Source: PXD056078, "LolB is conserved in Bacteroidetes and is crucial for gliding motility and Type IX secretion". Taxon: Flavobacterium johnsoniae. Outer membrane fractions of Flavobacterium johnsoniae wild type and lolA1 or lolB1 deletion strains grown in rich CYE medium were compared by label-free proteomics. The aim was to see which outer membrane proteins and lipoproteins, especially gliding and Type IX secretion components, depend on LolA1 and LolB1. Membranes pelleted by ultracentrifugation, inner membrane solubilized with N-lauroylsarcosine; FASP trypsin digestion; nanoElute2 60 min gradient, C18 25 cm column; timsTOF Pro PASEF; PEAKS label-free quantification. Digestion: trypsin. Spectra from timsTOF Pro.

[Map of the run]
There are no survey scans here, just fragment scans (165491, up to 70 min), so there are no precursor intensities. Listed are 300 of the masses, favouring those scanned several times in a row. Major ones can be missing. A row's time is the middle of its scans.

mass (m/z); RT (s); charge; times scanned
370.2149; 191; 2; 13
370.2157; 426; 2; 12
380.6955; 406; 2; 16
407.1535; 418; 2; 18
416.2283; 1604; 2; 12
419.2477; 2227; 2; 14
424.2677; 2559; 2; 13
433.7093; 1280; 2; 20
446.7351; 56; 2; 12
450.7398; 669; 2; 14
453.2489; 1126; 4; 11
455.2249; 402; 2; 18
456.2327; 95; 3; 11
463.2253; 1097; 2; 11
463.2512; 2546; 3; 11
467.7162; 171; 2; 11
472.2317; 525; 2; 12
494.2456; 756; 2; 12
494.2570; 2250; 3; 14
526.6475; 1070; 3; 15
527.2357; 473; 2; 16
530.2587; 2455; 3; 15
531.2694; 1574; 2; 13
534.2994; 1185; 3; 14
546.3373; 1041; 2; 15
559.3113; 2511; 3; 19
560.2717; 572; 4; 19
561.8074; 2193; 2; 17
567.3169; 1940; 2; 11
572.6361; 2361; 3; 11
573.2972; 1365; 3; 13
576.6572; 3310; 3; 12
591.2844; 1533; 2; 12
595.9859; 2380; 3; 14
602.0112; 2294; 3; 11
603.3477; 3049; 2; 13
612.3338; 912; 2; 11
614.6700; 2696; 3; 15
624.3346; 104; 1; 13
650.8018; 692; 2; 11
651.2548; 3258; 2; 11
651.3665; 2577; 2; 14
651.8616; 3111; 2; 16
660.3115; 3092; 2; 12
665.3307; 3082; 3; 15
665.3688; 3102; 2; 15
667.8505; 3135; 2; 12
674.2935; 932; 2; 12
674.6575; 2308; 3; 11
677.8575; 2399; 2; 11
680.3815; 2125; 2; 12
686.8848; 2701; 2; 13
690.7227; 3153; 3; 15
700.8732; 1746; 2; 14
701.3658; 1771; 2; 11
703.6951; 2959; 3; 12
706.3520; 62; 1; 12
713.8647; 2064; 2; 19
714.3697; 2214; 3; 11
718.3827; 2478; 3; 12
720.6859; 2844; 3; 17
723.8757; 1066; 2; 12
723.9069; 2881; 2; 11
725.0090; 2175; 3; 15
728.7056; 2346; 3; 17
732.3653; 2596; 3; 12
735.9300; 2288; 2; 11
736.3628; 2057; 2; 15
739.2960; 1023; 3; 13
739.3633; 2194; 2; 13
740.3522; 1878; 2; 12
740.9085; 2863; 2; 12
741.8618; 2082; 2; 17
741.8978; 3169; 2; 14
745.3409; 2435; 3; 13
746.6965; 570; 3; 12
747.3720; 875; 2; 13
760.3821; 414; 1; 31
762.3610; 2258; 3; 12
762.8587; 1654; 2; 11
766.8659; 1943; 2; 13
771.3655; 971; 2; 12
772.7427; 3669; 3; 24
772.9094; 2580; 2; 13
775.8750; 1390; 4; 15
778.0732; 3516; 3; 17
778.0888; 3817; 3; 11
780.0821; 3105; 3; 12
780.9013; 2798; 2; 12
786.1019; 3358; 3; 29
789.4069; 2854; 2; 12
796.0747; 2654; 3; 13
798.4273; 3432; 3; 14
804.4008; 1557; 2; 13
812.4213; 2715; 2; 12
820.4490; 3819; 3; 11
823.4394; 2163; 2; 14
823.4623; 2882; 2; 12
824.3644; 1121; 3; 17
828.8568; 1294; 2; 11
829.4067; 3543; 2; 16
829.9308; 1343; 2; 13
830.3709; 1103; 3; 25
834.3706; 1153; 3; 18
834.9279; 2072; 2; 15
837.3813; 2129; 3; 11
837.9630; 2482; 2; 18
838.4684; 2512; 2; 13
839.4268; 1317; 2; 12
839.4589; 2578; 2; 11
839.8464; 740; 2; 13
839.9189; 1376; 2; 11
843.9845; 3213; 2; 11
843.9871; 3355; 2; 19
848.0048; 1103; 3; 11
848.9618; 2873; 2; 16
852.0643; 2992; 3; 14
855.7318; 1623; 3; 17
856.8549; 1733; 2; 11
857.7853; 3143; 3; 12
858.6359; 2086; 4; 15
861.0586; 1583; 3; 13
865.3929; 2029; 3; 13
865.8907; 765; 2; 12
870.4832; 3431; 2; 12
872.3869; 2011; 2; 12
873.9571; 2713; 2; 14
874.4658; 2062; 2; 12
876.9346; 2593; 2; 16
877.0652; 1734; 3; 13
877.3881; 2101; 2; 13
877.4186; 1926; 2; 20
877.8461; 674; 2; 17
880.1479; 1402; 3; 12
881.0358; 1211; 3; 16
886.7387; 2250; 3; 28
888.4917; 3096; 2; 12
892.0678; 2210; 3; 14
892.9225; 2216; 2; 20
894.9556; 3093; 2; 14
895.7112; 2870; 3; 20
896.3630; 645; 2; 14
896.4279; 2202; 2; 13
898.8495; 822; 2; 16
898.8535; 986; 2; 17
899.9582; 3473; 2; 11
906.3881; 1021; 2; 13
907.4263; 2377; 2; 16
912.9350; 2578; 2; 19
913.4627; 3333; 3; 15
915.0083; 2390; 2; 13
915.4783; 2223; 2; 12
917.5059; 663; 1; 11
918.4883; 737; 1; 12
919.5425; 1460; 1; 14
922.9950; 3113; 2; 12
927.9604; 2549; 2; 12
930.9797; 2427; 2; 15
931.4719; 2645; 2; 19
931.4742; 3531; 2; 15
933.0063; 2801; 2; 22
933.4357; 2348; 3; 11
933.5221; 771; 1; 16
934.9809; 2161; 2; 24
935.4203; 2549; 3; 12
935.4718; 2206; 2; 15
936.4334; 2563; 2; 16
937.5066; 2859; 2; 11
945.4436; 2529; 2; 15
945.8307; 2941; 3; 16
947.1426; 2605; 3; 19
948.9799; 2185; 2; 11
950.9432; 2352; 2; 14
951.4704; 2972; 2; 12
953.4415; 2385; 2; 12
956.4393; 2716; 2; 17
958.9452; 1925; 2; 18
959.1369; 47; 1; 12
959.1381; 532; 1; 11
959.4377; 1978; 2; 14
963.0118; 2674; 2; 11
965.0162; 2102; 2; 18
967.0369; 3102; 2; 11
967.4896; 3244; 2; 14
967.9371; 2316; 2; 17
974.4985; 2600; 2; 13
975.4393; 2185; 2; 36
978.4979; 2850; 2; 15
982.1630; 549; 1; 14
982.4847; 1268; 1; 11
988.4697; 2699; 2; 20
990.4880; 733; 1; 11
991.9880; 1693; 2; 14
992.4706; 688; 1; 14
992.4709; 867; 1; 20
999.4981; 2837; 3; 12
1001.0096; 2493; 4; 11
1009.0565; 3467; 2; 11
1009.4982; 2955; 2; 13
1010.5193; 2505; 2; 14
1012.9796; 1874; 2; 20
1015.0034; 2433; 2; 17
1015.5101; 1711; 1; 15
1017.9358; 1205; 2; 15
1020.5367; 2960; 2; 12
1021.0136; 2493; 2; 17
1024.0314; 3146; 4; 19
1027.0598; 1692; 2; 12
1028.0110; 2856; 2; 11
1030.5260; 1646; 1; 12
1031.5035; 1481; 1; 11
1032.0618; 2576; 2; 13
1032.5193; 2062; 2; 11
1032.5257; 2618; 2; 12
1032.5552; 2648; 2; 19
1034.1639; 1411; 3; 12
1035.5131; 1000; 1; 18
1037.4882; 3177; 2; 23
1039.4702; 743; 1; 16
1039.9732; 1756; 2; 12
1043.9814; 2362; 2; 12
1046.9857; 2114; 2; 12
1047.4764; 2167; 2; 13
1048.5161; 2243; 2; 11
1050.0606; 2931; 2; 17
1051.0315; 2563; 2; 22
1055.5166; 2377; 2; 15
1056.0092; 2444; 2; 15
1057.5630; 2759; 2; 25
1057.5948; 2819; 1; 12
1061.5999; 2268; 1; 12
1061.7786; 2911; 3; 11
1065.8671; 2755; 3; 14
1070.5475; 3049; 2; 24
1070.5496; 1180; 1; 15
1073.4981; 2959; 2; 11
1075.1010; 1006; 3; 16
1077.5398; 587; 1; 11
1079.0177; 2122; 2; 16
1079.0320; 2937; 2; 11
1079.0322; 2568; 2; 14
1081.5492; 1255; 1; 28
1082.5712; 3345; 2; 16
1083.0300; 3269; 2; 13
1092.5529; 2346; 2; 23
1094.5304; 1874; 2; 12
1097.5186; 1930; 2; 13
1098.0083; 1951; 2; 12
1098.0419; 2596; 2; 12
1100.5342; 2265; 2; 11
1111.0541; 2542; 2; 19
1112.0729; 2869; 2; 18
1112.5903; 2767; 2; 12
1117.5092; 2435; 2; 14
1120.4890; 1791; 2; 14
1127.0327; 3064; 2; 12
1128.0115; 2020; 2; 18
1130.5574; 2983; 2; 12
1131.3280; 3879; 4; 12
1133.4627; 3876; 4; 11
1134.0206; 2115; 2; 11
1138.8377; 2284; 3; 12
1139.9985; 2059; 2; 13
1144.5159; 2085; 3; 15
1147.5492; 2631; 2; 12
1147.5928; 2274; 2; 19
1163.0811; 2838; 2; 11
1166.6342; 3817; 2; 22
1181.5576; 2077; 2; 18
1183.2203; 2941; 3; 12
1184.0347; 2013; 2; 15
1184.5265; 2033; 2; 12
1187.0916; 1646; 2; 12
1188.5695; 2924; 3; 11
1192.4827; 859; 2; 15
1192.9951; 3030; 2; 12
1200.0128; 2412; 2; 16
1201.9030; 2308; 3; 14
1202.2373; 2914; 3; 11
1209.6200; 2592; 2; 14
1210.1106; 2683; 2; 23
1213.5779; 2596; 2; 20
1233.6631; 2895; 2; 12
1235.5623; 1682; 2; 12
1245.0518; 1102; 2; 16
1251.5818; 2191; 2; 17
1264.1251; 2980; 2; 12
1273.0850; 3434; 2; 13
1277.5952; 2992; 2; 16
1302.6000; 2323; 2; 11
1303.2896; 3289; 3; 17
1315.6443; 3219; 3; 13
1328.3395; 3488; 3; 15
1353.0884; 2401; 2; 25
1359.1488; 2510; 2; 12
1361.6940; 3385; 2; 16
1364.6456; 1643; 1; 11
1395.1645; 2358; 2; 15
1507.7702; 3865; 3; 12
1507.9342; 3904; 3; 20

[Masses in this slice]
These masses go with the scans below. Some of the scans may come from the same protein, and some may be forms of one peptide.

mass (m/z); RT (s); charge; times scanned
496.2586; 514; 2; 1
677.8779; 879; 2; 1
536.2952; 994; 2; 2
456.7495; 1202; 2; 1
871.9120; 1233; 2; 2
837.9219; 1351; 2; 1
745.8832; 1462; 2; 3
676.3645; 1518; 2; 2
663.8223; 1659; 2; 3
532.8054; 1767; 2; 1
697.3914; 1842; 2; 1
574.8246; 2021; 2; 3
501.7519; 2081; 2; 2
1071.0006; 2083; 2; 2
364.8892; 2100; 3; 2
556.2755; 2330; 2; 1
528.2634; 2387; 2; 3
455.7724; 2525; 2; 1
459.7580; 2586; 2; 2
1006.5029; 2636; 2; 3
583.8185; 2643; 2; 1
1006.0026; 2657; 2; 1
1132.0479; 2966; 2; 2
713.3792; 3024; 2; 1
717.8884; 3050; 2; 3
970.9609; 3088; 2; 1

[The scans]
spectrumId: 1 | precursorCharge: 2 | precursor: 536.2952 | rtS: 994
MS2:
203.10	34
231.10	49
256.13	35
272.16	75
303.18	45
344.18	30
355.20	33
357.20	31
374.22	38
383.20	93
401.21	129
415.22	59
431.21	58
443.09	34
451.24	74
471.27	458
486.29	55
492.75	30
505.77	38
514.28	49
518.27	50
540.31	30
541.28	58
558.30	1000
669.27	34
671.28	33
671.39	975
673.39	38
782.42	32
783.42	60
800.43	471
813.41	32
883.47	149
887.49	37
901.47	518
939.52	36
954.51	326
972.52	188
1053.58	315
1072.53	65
Matched peaks: y2 +QR 303.18; y3 +A 374.22; y4 +P 471.27; y5 +S 558.30; y6 +I 671.39; y7 +E 800.43; y8 +T 901.47; y8++ 451.24; y9 +A 972.52; b3 +VAT 272.16; b4 +E 401.21; y5-NH3 541.28; y7-H2O 782.42; y8-H2O 883.47; y9-H2O 954.51; b4-H2O 383.20; internal-TE-CO 203.10; internal-TE 231.10; internal-SPA 256.13; internal-ATEI 415.22; internal-TEIS 431.21
Candidate: VATEISPAQR 0.99

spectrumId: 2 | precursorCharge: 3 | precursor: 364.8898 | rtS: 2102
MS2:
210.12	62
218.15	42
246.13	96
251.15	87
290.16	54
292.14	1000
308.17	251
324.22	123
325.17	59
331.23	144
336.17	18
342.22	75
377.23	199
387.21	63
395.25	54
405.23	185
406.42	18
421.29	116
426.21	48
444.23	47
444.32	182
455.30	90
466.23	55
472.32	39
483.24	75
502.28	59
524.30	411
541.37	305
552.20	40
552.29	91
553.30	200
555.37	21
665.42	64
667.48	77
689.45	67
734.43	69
Matched peaks: y2 +AK 218.15; y3 +I 331.23; y4 +L 444.32; y5 +P 541.37; b3 +PGH 292.14; b4 +I 405.23; b5 +F 552.29; b6++ +P 325.17; b4-H2O 387.21; a4 377.23; a5 524.30; internal-HI 251.15; internal-GHI 308.17
Candidate: PGHIFPLIAK 0.90

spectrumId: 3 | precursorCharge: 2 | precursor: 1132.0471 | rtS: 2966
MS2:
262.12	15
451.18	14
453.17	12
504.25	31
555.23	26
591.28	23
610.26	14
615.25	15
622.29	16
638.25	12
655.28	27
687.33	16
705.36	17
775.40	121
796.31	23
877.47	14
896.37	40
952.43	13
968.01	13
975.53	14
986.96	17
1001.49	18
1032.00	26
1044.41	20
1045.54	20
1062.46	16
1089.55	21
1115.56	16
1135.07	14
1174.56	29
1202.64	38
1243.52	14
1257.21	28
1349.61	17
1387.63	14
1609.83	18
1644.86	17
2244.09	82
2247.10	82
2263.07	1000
Matched peaks: y5 504.25; y6 +S 591.28; y8 +AL 775.40; y11 +NSI 1089.55; y12 +I 1202.64; y19++ 1001.49; b2 +NF 262.12; b5 +YET 655.28; b10 1174.56; y7-NH3 687.33; b5-NH3 638.25; b7-NH3 796.31; b8-H2O 896.37; b9-NH3 1044.41
Candidate: NFYETGTTFINSIALSGGNEK 0.90

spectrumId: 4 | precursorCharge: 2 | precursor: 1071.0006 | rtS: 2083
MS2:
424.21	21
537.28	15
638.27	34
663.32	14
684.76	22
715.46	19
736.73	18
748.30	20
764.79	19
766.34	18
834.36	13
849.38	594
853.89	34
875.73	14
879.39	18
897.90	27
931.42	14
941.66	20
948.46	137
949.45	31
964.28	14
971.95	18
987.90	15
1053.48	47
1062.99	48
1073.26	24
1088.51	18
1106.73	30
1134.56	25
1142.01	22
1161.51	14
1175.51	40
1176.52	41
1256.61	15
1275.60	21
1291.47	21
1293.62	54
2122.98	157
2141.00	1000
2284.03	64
Matched peaks: y7 849.38; y8 +V 948.46; y10 +SV 1134.56; y15++ 853.89; b8 879.39; y8-NH3 931.42; b11-NH3 1176.52; b12-NH3 1275.60; prec 2141.00
Candidate: LSFSNTDNQSVVPNSDFNR 0.90

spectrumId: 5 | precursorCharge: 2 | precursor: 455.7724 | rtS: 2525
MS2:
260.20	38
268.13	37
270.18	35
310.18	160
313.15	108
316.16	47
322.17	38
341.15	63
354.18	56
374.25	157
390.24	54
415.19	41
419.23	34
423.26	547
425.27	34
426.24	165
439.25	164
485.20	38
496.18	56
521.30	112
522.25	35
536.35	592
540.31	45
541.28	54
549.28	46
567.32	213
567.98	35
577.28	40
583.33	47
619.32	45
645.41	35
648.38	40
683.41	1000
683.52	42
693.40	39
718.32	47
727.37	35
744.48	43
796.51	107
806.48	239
Matched peaks: y2 +YK 310.18; y3 +L 423.26; y4 +I 536.35; y5 +F 683.41; y6 +L 796.51; y6-NH3++ 390.24; internal-LFI 374.25
Candidate: NLFILYK 0.99

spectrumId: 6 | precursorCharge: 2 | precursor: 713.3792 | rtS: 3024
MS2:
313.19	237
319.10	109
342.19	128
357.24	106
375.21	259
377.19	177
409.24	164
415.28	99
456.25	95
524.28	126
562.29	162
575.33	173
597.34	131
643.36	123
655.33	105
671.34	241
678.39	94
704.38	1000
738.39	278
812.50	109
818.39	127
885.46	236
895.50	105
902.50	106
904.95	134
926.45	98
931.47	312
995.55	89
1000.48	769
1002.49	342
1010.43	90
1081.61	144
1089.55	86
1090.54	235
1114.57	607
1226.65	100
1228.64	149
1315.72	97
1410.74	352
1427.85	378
Matched peaks: y3 +PMK 375.21; y5 +SL 575.33; y6 +Y 738.39; y7 +F 885.46; y8 +D 1000.48; y10 +LL 1226.65; b3 +QAL 313.19; b4-NH3 409.24; b5-NH3 524.28; b6-NH3 671.34; prec-H2O++ 704.38
Candidate: QALLDFYSLPMK 0.99

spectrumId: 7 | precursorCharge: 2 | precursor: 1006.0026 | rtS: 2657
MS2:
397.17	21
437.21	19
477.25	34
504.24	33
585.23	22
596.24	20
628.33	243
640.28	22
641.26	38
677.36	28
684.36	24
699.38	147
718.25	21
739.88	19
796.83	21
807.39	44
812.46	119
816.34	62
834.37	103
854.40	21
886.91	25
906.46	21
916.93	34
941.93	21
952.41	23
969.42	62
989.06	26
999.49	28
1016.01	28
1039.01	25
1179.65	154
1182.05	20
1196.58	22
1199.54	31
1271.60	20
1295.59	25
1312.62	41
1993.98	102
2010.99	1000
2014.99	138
Matched peaks: y5 628.33; y6 +A 699.38; y7 +I 812.46; y12++ 677.36; b9 854.40; b10 +D 969.42; b12 +MV 1199.54; b13 +I 1312.62; b7-NH3 641.26; b13-NH3 1295.59; prec 2010.99
Candidate: GVDTNGNPVDMVIAPENLR 0.90

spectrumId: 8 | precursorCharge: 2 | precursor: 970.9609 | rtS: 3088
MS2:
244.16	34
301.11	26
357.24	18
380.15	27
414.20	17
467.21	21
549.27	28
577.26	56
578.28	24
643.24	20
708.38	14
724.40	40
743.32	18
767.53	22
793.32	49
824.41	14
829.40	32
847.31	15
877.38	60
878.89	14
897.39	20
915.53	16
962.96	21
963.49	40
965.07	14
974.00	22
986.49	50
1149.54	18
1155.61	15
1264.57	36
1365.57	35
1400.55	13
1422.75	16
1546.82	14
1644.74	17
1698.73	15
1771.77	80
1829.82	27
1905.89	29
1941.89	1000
Matched peaks: y2 +PK 244.16; y6 724.40; y8 +DF 986.49; y9 +Y 1149.54; b4 414.20; b5 +Y 577.26; y14-NH3++ 877.38; a5 549.27
Candidate: IGQDYTNYDFFGYIPK 0.90

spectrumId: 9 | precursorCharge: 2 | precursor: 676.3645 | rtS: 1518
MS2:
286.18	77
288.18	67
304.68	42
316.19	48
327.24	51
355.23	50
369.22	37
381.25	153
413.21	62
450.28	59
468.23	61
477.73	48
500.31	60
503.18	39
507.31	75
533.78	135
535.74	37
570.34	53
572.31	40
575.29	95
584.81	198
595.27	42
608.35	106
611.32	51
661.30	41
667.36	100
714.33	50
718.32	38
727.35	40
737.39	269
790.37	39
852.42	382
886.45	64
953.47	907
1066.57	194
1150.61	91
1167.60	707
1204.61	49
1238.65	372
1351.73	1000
Matched peaks: y3 +KFR 450.28; y4 +G 507.31; y5 +T 608.35; y6 +E 737.39; y7 +D 852.42; y8 +T 953.47; y9 +I 1066.57; y9++ 533.78; y10 +T 1167.60; y11 +A 1238.65; b3 +IAT 286.18; b5 +IT 500.31; y8-H2O++ 468.23; y10-H2O++ 575.29; y11-NH3++ 611.32; b4-H2O 381.25; prec-H2O++ 667.36; prec 1351.73; internal-TIT 316.19
Candidate: IATITDETGKFR 0.99

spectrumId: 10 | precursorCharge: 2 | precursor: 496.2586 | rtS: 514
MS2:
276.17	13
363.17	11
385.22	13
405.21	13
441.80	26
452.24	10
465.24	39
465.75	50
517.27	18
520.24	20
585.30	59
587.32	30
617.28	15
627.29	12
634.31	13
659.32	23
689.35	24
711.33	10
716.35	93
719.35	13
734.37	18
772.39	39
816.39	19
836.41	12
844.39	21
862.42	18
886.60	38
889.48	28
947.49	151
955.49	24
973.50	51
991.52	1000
Matched peaks: y2 +TR 276.17; y3 +E 405.21; y4 +D 520.24; b5 587.32; b6 +E 716.35; y5-NH3 659.32; y6-NH3 772.39; prec 991.52
Candidate: TTLRDETR 0.65

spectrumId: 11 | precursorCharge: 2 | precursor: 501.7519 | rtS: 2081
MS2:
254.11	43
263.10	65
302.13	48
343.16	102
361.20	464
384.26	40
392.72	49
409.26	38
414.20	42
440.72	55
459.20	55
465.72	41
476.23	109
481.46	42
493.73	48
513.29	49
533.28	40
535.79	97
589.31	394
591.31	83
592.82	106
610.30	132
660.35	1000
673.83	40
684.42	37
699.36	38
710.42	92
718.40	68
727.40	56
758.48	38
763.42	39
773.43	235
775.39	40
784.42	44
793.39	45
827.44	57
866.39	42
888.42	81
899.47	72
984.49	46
Matched peaks: y2 +WR 361.20; y3 +D 476.23; y4 +L 589.31; y5 +A 660.35; y6 +I 773.43; b3 +NDI 343.16; b4 +A 414.20; y3-NH3 459.20
Candidate: NDIALDWR 0.99

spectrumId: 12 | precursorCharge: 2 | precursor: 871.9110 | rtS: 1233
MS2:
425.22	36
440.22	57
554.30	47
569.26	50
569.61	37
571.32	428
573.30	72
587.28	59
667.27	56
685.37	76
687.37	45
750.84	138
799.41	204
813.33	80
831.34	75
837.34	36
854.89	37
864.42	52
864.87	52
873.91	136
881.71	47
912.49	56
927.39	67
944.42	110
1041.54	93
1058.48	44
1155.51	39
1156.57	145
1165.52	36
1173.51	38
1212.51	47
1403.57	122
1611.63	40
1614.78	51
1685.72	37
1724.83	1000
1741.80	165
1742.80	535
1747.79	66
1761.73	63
Matched peaks: y5 571.32; y6 +N 685.37; y7 +N 799.41; y8 +I 912.49; y9 +E 1041.54; y10 +D 1156.57; y13++ +TNE 750.84; b5 587.28; b7 +DE 831.34; b8 +I 944.42; b9 +N 1058.48; y5-NH3 554.30; b5-H2O 569.26; b7-H2O 813.33; b8-NH3 927.39
Candidate: EITNEDEINNPNNVK 0.99

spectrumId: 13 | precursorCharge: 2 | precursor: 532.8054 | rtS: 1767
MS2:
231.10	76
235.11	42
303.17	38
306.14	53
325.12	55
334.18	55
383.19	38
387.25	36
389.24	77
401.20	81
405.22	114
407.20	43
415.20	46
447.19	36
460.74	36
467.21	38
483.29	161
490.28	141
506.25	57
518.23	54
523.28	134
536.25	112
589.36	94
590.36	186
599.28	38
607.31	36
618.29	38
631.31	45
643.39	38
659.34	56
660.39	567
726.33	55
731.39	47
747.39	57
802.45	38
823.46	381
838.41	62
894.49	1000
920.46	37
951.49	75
Matched peaks: y3 +ELK 389.24; y4 +T 490.28; y5 +V 589.36; y6 +A 660.39; y7 +Y 823.46; y8 +A 894.49; b4 405.22; internal-TE 231.10; internal-AY 235.11; internal-AYA 306.14; internal-VAY 334.18
Candidate: AVAYAVTELK 0.99

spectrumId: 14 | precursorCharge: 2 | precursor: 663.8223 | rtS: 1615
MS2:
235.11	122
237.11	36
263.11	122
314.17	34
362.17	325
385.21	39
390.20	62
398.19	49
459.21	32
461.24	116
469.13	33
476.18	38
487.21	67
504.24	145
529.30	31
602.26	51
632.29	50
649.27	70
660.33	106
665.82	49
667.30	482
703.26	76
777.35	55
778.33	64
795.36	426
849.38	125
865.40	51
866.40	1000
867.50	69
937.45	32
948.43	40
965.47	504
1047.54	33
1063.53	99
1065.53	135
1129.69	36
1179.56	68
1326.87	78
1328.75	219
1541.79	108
Matched peaks: y3 +NEK 390.20; y4 +N 504.24; y5 +Y 667.30; y6 +Q 795.36; y6++ 398.19; y7 +A 866.40; y8 +V 965.47; y10 +DV 1179.56; b2 +FD 263.11; b3 +V 362.17; b4 +V 461.24; b6 +AQ 660.33; b8 +YN 937.45; y4-NH3 487.21; y6-H2O 777.35; y6-NH3 778.33; y7-NH3 849.38; a2 235.11; internal-DVVA 385.21
Candidate: FDVVAQYNNEK 0.99

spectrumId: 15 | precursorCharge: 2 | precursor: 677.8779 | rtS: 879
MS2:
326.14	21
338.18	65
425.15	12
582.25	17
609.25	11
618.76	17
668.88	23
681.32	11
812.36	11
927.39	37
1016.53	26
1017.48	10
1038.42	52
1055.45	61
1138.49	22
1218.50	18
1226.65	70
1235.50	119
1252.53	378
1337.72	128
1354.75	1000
Matched peaks: y10 1016.53; y12 +PI 1226.65; prec-H2O++ 668.88; prec 1354.75
Candidate: KPINQSEAIAAGR 0.60

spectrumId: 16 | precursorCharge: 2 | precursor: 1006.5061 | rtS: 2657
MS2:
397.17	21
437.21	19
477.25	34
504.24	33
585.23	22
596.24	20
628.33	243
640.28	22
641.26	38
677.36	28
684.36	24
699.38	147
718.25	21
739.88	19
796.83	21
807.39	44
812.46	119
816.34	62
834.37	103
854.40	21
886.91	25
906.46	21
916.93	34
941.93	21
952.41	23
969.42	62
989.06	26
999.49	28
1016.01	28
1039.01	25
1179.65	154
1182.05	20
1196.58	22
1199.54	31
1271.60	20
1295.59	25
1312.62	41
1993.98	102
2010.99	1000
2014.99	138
Matched peaks: y5 628.33; y6 +A 699.38; y7 +I 812.46; y12++ 677.36; b9 854.40; b10 +D 969.42; b12 +MV 1199.54; b13 +I 1312.62; b7-NH3 641.26; b13-NH3 1295.59; prec 2010.99
Candidate: GVDTNGNPVDMVIAPENLR with an M+1 precursor 0.90

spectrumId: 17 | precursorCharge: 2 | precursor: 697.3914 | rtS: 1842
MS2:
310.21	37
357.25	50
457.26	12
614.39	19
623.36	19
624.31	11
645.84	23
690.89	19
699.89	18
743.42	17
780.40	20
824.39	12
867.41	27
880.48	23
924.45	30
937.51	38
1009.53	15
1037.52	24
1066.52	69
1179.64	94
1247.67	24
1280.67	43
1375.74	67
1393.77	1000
Matched peaks: y3 +PIK 357.25; y6 +SGL 614.39; y7 +E 743.42; y8 +H 880.48; y9 +G 937.51; y11 +LE 1179.64; y12 +T 1280.67; b4 457.26; b7 +GHE 780.40; b8 +S 867.41; b9 +G 924.45; b10 +L 1037.52; b12 +PI 1247.67; b3-H2O 310.21
Candidate: LTLEGHESGLPIK 0.99

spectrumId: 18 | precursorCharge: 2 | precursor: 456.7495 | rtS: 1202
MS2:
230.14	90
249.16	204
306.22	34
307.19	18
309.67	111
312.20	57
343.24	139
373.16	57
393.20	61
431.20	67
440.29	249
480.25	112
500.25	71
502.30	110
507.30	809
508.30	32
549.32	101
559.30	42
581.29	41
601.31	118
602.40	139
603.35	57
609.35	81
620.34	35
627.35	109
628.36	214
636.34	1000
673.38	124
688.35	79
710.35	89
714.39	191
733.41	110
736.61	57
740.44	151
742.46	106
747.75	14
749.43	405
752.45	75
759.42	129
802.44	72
Matched peaks: y4 507.30; y5 +E 636.34; y6 +L 749.43; y5-H2O++ 309.67; a2 249.16
Candidate: YLEFGKR 0.40

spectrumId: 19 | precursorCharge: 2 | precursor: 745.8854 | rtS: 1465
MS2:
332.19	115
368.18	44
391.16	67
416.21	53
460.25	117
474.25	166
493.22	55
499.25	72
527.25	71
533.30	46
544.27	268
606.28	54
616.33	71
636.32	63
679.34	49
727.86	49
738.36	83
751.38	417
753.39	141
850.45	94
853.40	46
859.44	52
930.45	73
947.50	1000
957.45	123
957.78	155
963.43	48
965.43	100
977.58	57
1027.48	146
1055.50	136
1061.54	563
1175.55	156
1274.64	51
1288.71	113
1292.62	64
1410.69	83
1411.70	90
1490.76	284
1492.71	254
Matched peaks: y3 +GQK 332.19; y4 +Q 460.25; y7 +GYA 751.38; y8 +V 850.45; y9 +P 947.50; y9++ 474.25; y10 +N 1061.54; b5 544.27; y12-NH3++ 636.32; b5-NH3 527.25; prec 1490.76
Candidate: TTLNNPVGYAQGQK 0.90

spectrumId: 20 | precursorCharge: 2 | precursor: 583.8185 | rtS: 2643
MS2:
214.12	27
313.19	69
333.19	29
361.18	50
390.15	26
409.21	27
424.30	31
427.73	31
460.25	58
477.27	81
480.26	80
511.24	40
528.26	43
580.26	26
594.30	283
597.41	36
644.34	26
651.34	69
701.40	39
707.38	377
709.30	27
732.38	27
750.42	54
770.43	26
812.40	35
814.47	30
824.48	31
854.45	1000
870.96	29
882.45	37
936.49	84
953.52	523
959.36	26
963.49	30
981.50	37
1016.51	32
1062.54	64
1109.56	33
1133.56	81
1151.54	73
Matched peaks: y3 +TGR 333.19; y4 +F 480.26; y5 +N 594.30; y6 +L 707.38; y7 +F 854.45; y7++ 427.73; y8 +V 953.52; y8++ 477.27; b2 +NV 214.12; b3 +V 313.19; b4 +F 460.25; y8-NH3 936.49
Candidate: NVVFLNFTGR 0.99

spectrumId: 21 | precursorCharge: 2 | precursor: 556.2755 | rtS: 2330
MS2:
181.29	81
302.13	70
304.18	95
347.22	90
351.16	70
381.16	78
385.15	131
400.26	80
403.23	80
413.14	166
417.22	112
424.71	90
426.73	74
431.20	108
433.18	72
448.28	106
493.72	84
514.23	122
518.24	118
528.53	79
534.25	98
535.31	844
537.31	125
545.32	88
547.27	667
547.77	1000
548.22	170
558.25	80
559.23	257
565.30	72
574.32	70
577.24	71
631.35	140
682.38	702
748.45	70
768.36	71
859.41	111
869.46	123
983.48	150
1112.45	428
Matched peaks: y3 +LSK 347.22; y4 +T 448.28; y5 +S 535.31; y6 +F 682.38; y8 +DW 983.48; b4 577.24; b3-NH3 413.14; b4-H2O 559.23; prec-H2O++ 547.27
Candidate: QDWFSTLSK 0.99

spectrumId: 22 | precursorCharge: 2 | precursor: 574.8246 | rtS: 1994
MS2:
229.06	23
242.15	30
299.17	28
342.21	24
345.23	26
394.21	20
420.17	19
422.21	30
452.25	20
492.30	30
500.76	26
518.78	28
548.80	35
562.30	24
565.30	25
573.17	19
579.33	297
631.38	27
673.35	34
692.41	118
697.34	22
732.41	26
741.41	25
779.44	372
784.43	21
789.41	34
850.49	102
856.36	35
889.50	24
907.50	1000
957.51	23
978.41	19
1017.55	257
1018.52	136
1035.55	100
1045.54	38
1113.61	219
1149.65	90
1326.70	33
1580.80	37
Matched peaks: y3 +VAR 345.23; y4 +F 492.30; y5 +S 579.33; y6 +I 692.41; y7 +S 779.44; y8 +A 850.49; y9 +G 907.50; y10 +Q 1035.55; b2 +LQ 242.15; b3 +G 299.17; y5-NH3 562.30; y9-H2O 889.50; y10-H2O 1017.55; y10-NH3 1018.52; b10-NH3 957.51
Candidate: LQGASISFVAR 0.99

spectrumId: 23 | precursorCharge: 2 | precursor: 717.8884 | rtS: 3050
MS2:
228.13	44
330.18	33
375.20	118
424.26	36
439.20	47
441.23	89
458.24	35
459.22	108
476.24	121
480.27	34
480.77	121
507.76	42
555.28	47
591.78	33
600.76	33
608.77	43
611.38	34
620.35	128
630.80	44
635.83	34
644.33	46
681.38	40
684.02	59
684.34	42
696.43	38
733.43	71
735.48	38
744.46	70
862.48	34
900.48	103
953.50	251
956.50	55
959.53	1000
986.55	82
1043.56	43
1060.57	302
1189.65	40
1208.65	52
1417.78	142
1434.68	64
Matched peaks: y5 620.35; y6 +L 733.43; y7 +E 862.48; y8 +P 959.53; y8++ 480.27; y9 +T 1060.57; b2 +LN 228.13; b3 +F 375.20; b4 +T 476.24; y9-NH3 1043.56; y10-H2O 1189.65; b4-H2O 458.24; b4-NH3 459.22; b6-H2O 684.34
Candidate: LNFTPELFLQGR 0.99

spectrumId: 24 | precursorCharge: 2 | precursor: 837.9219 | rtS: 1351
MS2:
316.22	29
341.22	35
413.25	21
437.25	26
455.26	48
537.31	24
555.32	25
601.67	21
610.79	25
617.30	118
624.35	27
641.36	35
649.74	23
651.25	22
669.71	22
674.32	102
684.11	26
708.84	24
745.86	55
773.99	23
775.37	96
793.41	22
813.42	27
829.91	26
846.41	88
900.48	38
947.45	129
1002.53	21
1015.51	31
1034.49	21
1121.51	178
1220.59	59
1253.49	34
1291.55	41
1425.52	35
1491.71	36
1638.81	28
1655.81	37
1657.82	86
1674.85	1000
Matched peaks: y6 617.30; y7 +G 674.32; y8 +T 775.37; y9 +A 846.41; y10 +T 947.45; y11 +S 1034.49; y12 +S 1121.51; y13 +V 1220.59; y16++ +GVN 745.86; b4 341.22; b5 +N 455.26; b7 +VS 641.36; b10 +STA 900.48; y15-NH3++ 708.84; b5-H2O 437.25; prec 1674.85
Candidate: IAGVNVSSTATGPNGSSR 0.99

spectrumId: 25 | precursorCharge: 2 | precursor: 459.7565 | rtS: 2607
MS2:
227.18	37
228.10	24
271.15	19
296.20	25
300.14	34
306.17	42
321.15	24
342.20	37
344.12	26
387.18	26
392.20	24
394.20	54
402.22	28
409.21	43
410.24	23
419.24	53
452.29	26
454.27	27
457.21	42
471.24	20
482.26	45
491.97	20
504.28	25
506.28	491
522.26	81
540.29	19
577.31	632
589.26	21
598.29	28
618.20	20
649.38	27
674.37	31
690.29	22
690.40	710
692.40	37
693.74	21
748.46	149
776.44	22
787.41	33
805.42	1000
Matched peaks: y3 +LMR 419.24; y4 +S 506.28; y5 +A 577.31; y6 +L 690.40; y7 +D 805.42; b3 +IDL 342.20; y3-NH3 402.22; y7-H2O 787.41; b5-H2O 482.26; internal-DLAS 387.18
Candidate: IDLASLMR 0.99

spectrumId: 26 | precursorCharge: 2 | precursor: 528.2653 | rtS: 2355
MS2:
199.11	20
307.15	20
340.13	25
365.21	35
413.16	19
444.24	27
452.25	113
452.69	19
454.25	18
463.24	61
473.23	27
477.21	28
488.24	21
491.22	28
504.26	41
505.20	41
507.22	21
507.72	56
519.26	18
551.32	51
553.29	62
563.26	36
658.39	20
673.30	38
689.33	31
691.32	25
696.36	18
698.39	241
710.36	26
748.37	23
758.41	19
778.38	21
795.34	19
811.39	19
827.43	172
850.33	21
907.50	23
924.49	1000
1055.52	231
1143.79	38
Matched peaks: y3 +FAK 365.21; y4 +S 452.25; y5 +V 551.32; y6 +F 698.39; y7 +E 827.43; y8 +P 924.49; b4 505.20; b6 +VS 691.32; b3-H2O 340.13; b6-H2O 673.30; a4 477.21; prec-H2O++ 519.26; prec 1055.52
Candidate: MPEFVSFAK 0.99

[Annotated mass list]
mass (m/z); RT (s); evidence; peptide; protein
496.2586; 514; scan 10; TTLRDETR (uncertain); SusC-like TonB-dependent receptor (A5FM73), if the peptide is right
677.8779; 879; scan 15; KPINQSEAIAAGR (uncertain); SusC-like TonB-dependent receptor (A5FM73), if the peptide is right
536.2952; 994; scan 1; VATEISPAQR; fjo20
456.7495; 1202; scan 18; YLEFGKR (only a guess); kdsB, if the peptide is right
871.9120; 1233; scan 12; EITNEDEINNPNNVK; kdsB
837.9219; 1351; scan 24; IAGVNVSSTATGPNGSSR; SusC-like TonB-dependent receptor (A5FM73)
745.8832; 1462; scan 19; TTLNNPVGYAQGQK; SusC-like TonB-dependent receptor (A5FM73)
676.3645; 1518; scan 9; IATITDETGKFR; SusC-like TonB-dependent receptor (A5FM73)
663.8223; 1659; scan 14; FDVVAQYNNEK; SusC-like TonB-dependent receptor (A5FM73)
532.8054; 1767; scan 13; AVAYAVTELK; SusC-like TonB-dependent receptor (A5FM73)
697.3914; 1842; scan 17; LTLEGHESGLPIK; SusC-like TonB-dependent receptor (A5FM73)
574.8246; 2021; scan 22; LQGASISFVAR; SusC-like TonB-dependent receptor (A5FM73)
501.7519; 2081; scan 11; NDIALDWR; fjo20
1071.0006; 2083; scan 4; LSFSNTDNQSVVPNSDFNR; SusC-like TonB-dependent receptor (A5FM73)
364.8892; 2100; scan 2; PGHIFPLIAK; ribB
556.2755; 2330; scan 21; QDWFSTLSK; SusC-like TonB-dependent receptor (A5FM73)
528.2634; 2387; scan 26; MPEFVSFAK; SusC-like TonB-dependent receptor (A5FM73)
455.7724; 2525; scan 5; NLFILYK; SusC-like TonB-dependent receptor (A5FM73)
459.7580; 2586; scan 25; IDLASLMR; kdsB
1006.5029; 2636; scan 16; GVDTNGNPVDMVIAPENLR with an M+1 precursor; SusC-like TonB-dependent receptor (A5FM73)
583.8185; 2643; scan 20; NVVFLNFTGR; SusC-like TonB-dependent receptor (A5FM73)
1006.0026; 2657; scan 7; GVDTNGNPVDMVIAPENLR; SusC-like TonB-dependent receptor (A5FM73)
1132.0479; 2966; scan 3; NFYETGTTFINSIALSGGNEK; SusC-like TonB-dependent receptor (A5FM73)
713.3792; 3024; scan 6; QALLDFYSLPMK; kdsB
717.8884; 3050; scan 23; LNFTPELFLQGR; SusC-like TonB-dependent receptor (A5FM73)
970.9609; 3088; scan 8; IGQDYTNYDFFGYIPK; a variant or close relative of SusC-like TonB-dependent receptor (A5FM73)

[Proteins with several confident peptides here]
- Scans 1 and 11: 2 peptides of Fjo20 (fjo20, Q8KRN1). These scans cover residues 151-158 and 180-189 of its 298 residues.
- Scans 3, 4, 5, 7, 8, 9, 13, 14, 16, 17, 19, 20, 21, 22, 23, 24 and 26: 16 peptides of SusC-like TonB-dependent receptor (Fjoh_0665, A5FM73) or of its close relatives. Scans 10 and 15 may belong here too.
- Scans 6, 12 and 25: 3 peptides of 3-deoxy-manno-octulosonate cytidylyltransferase (kdsB, A5FBA3). These scans cover residues 122-144 and 185-196 of its 244 residues. Scan 18 may belong here too.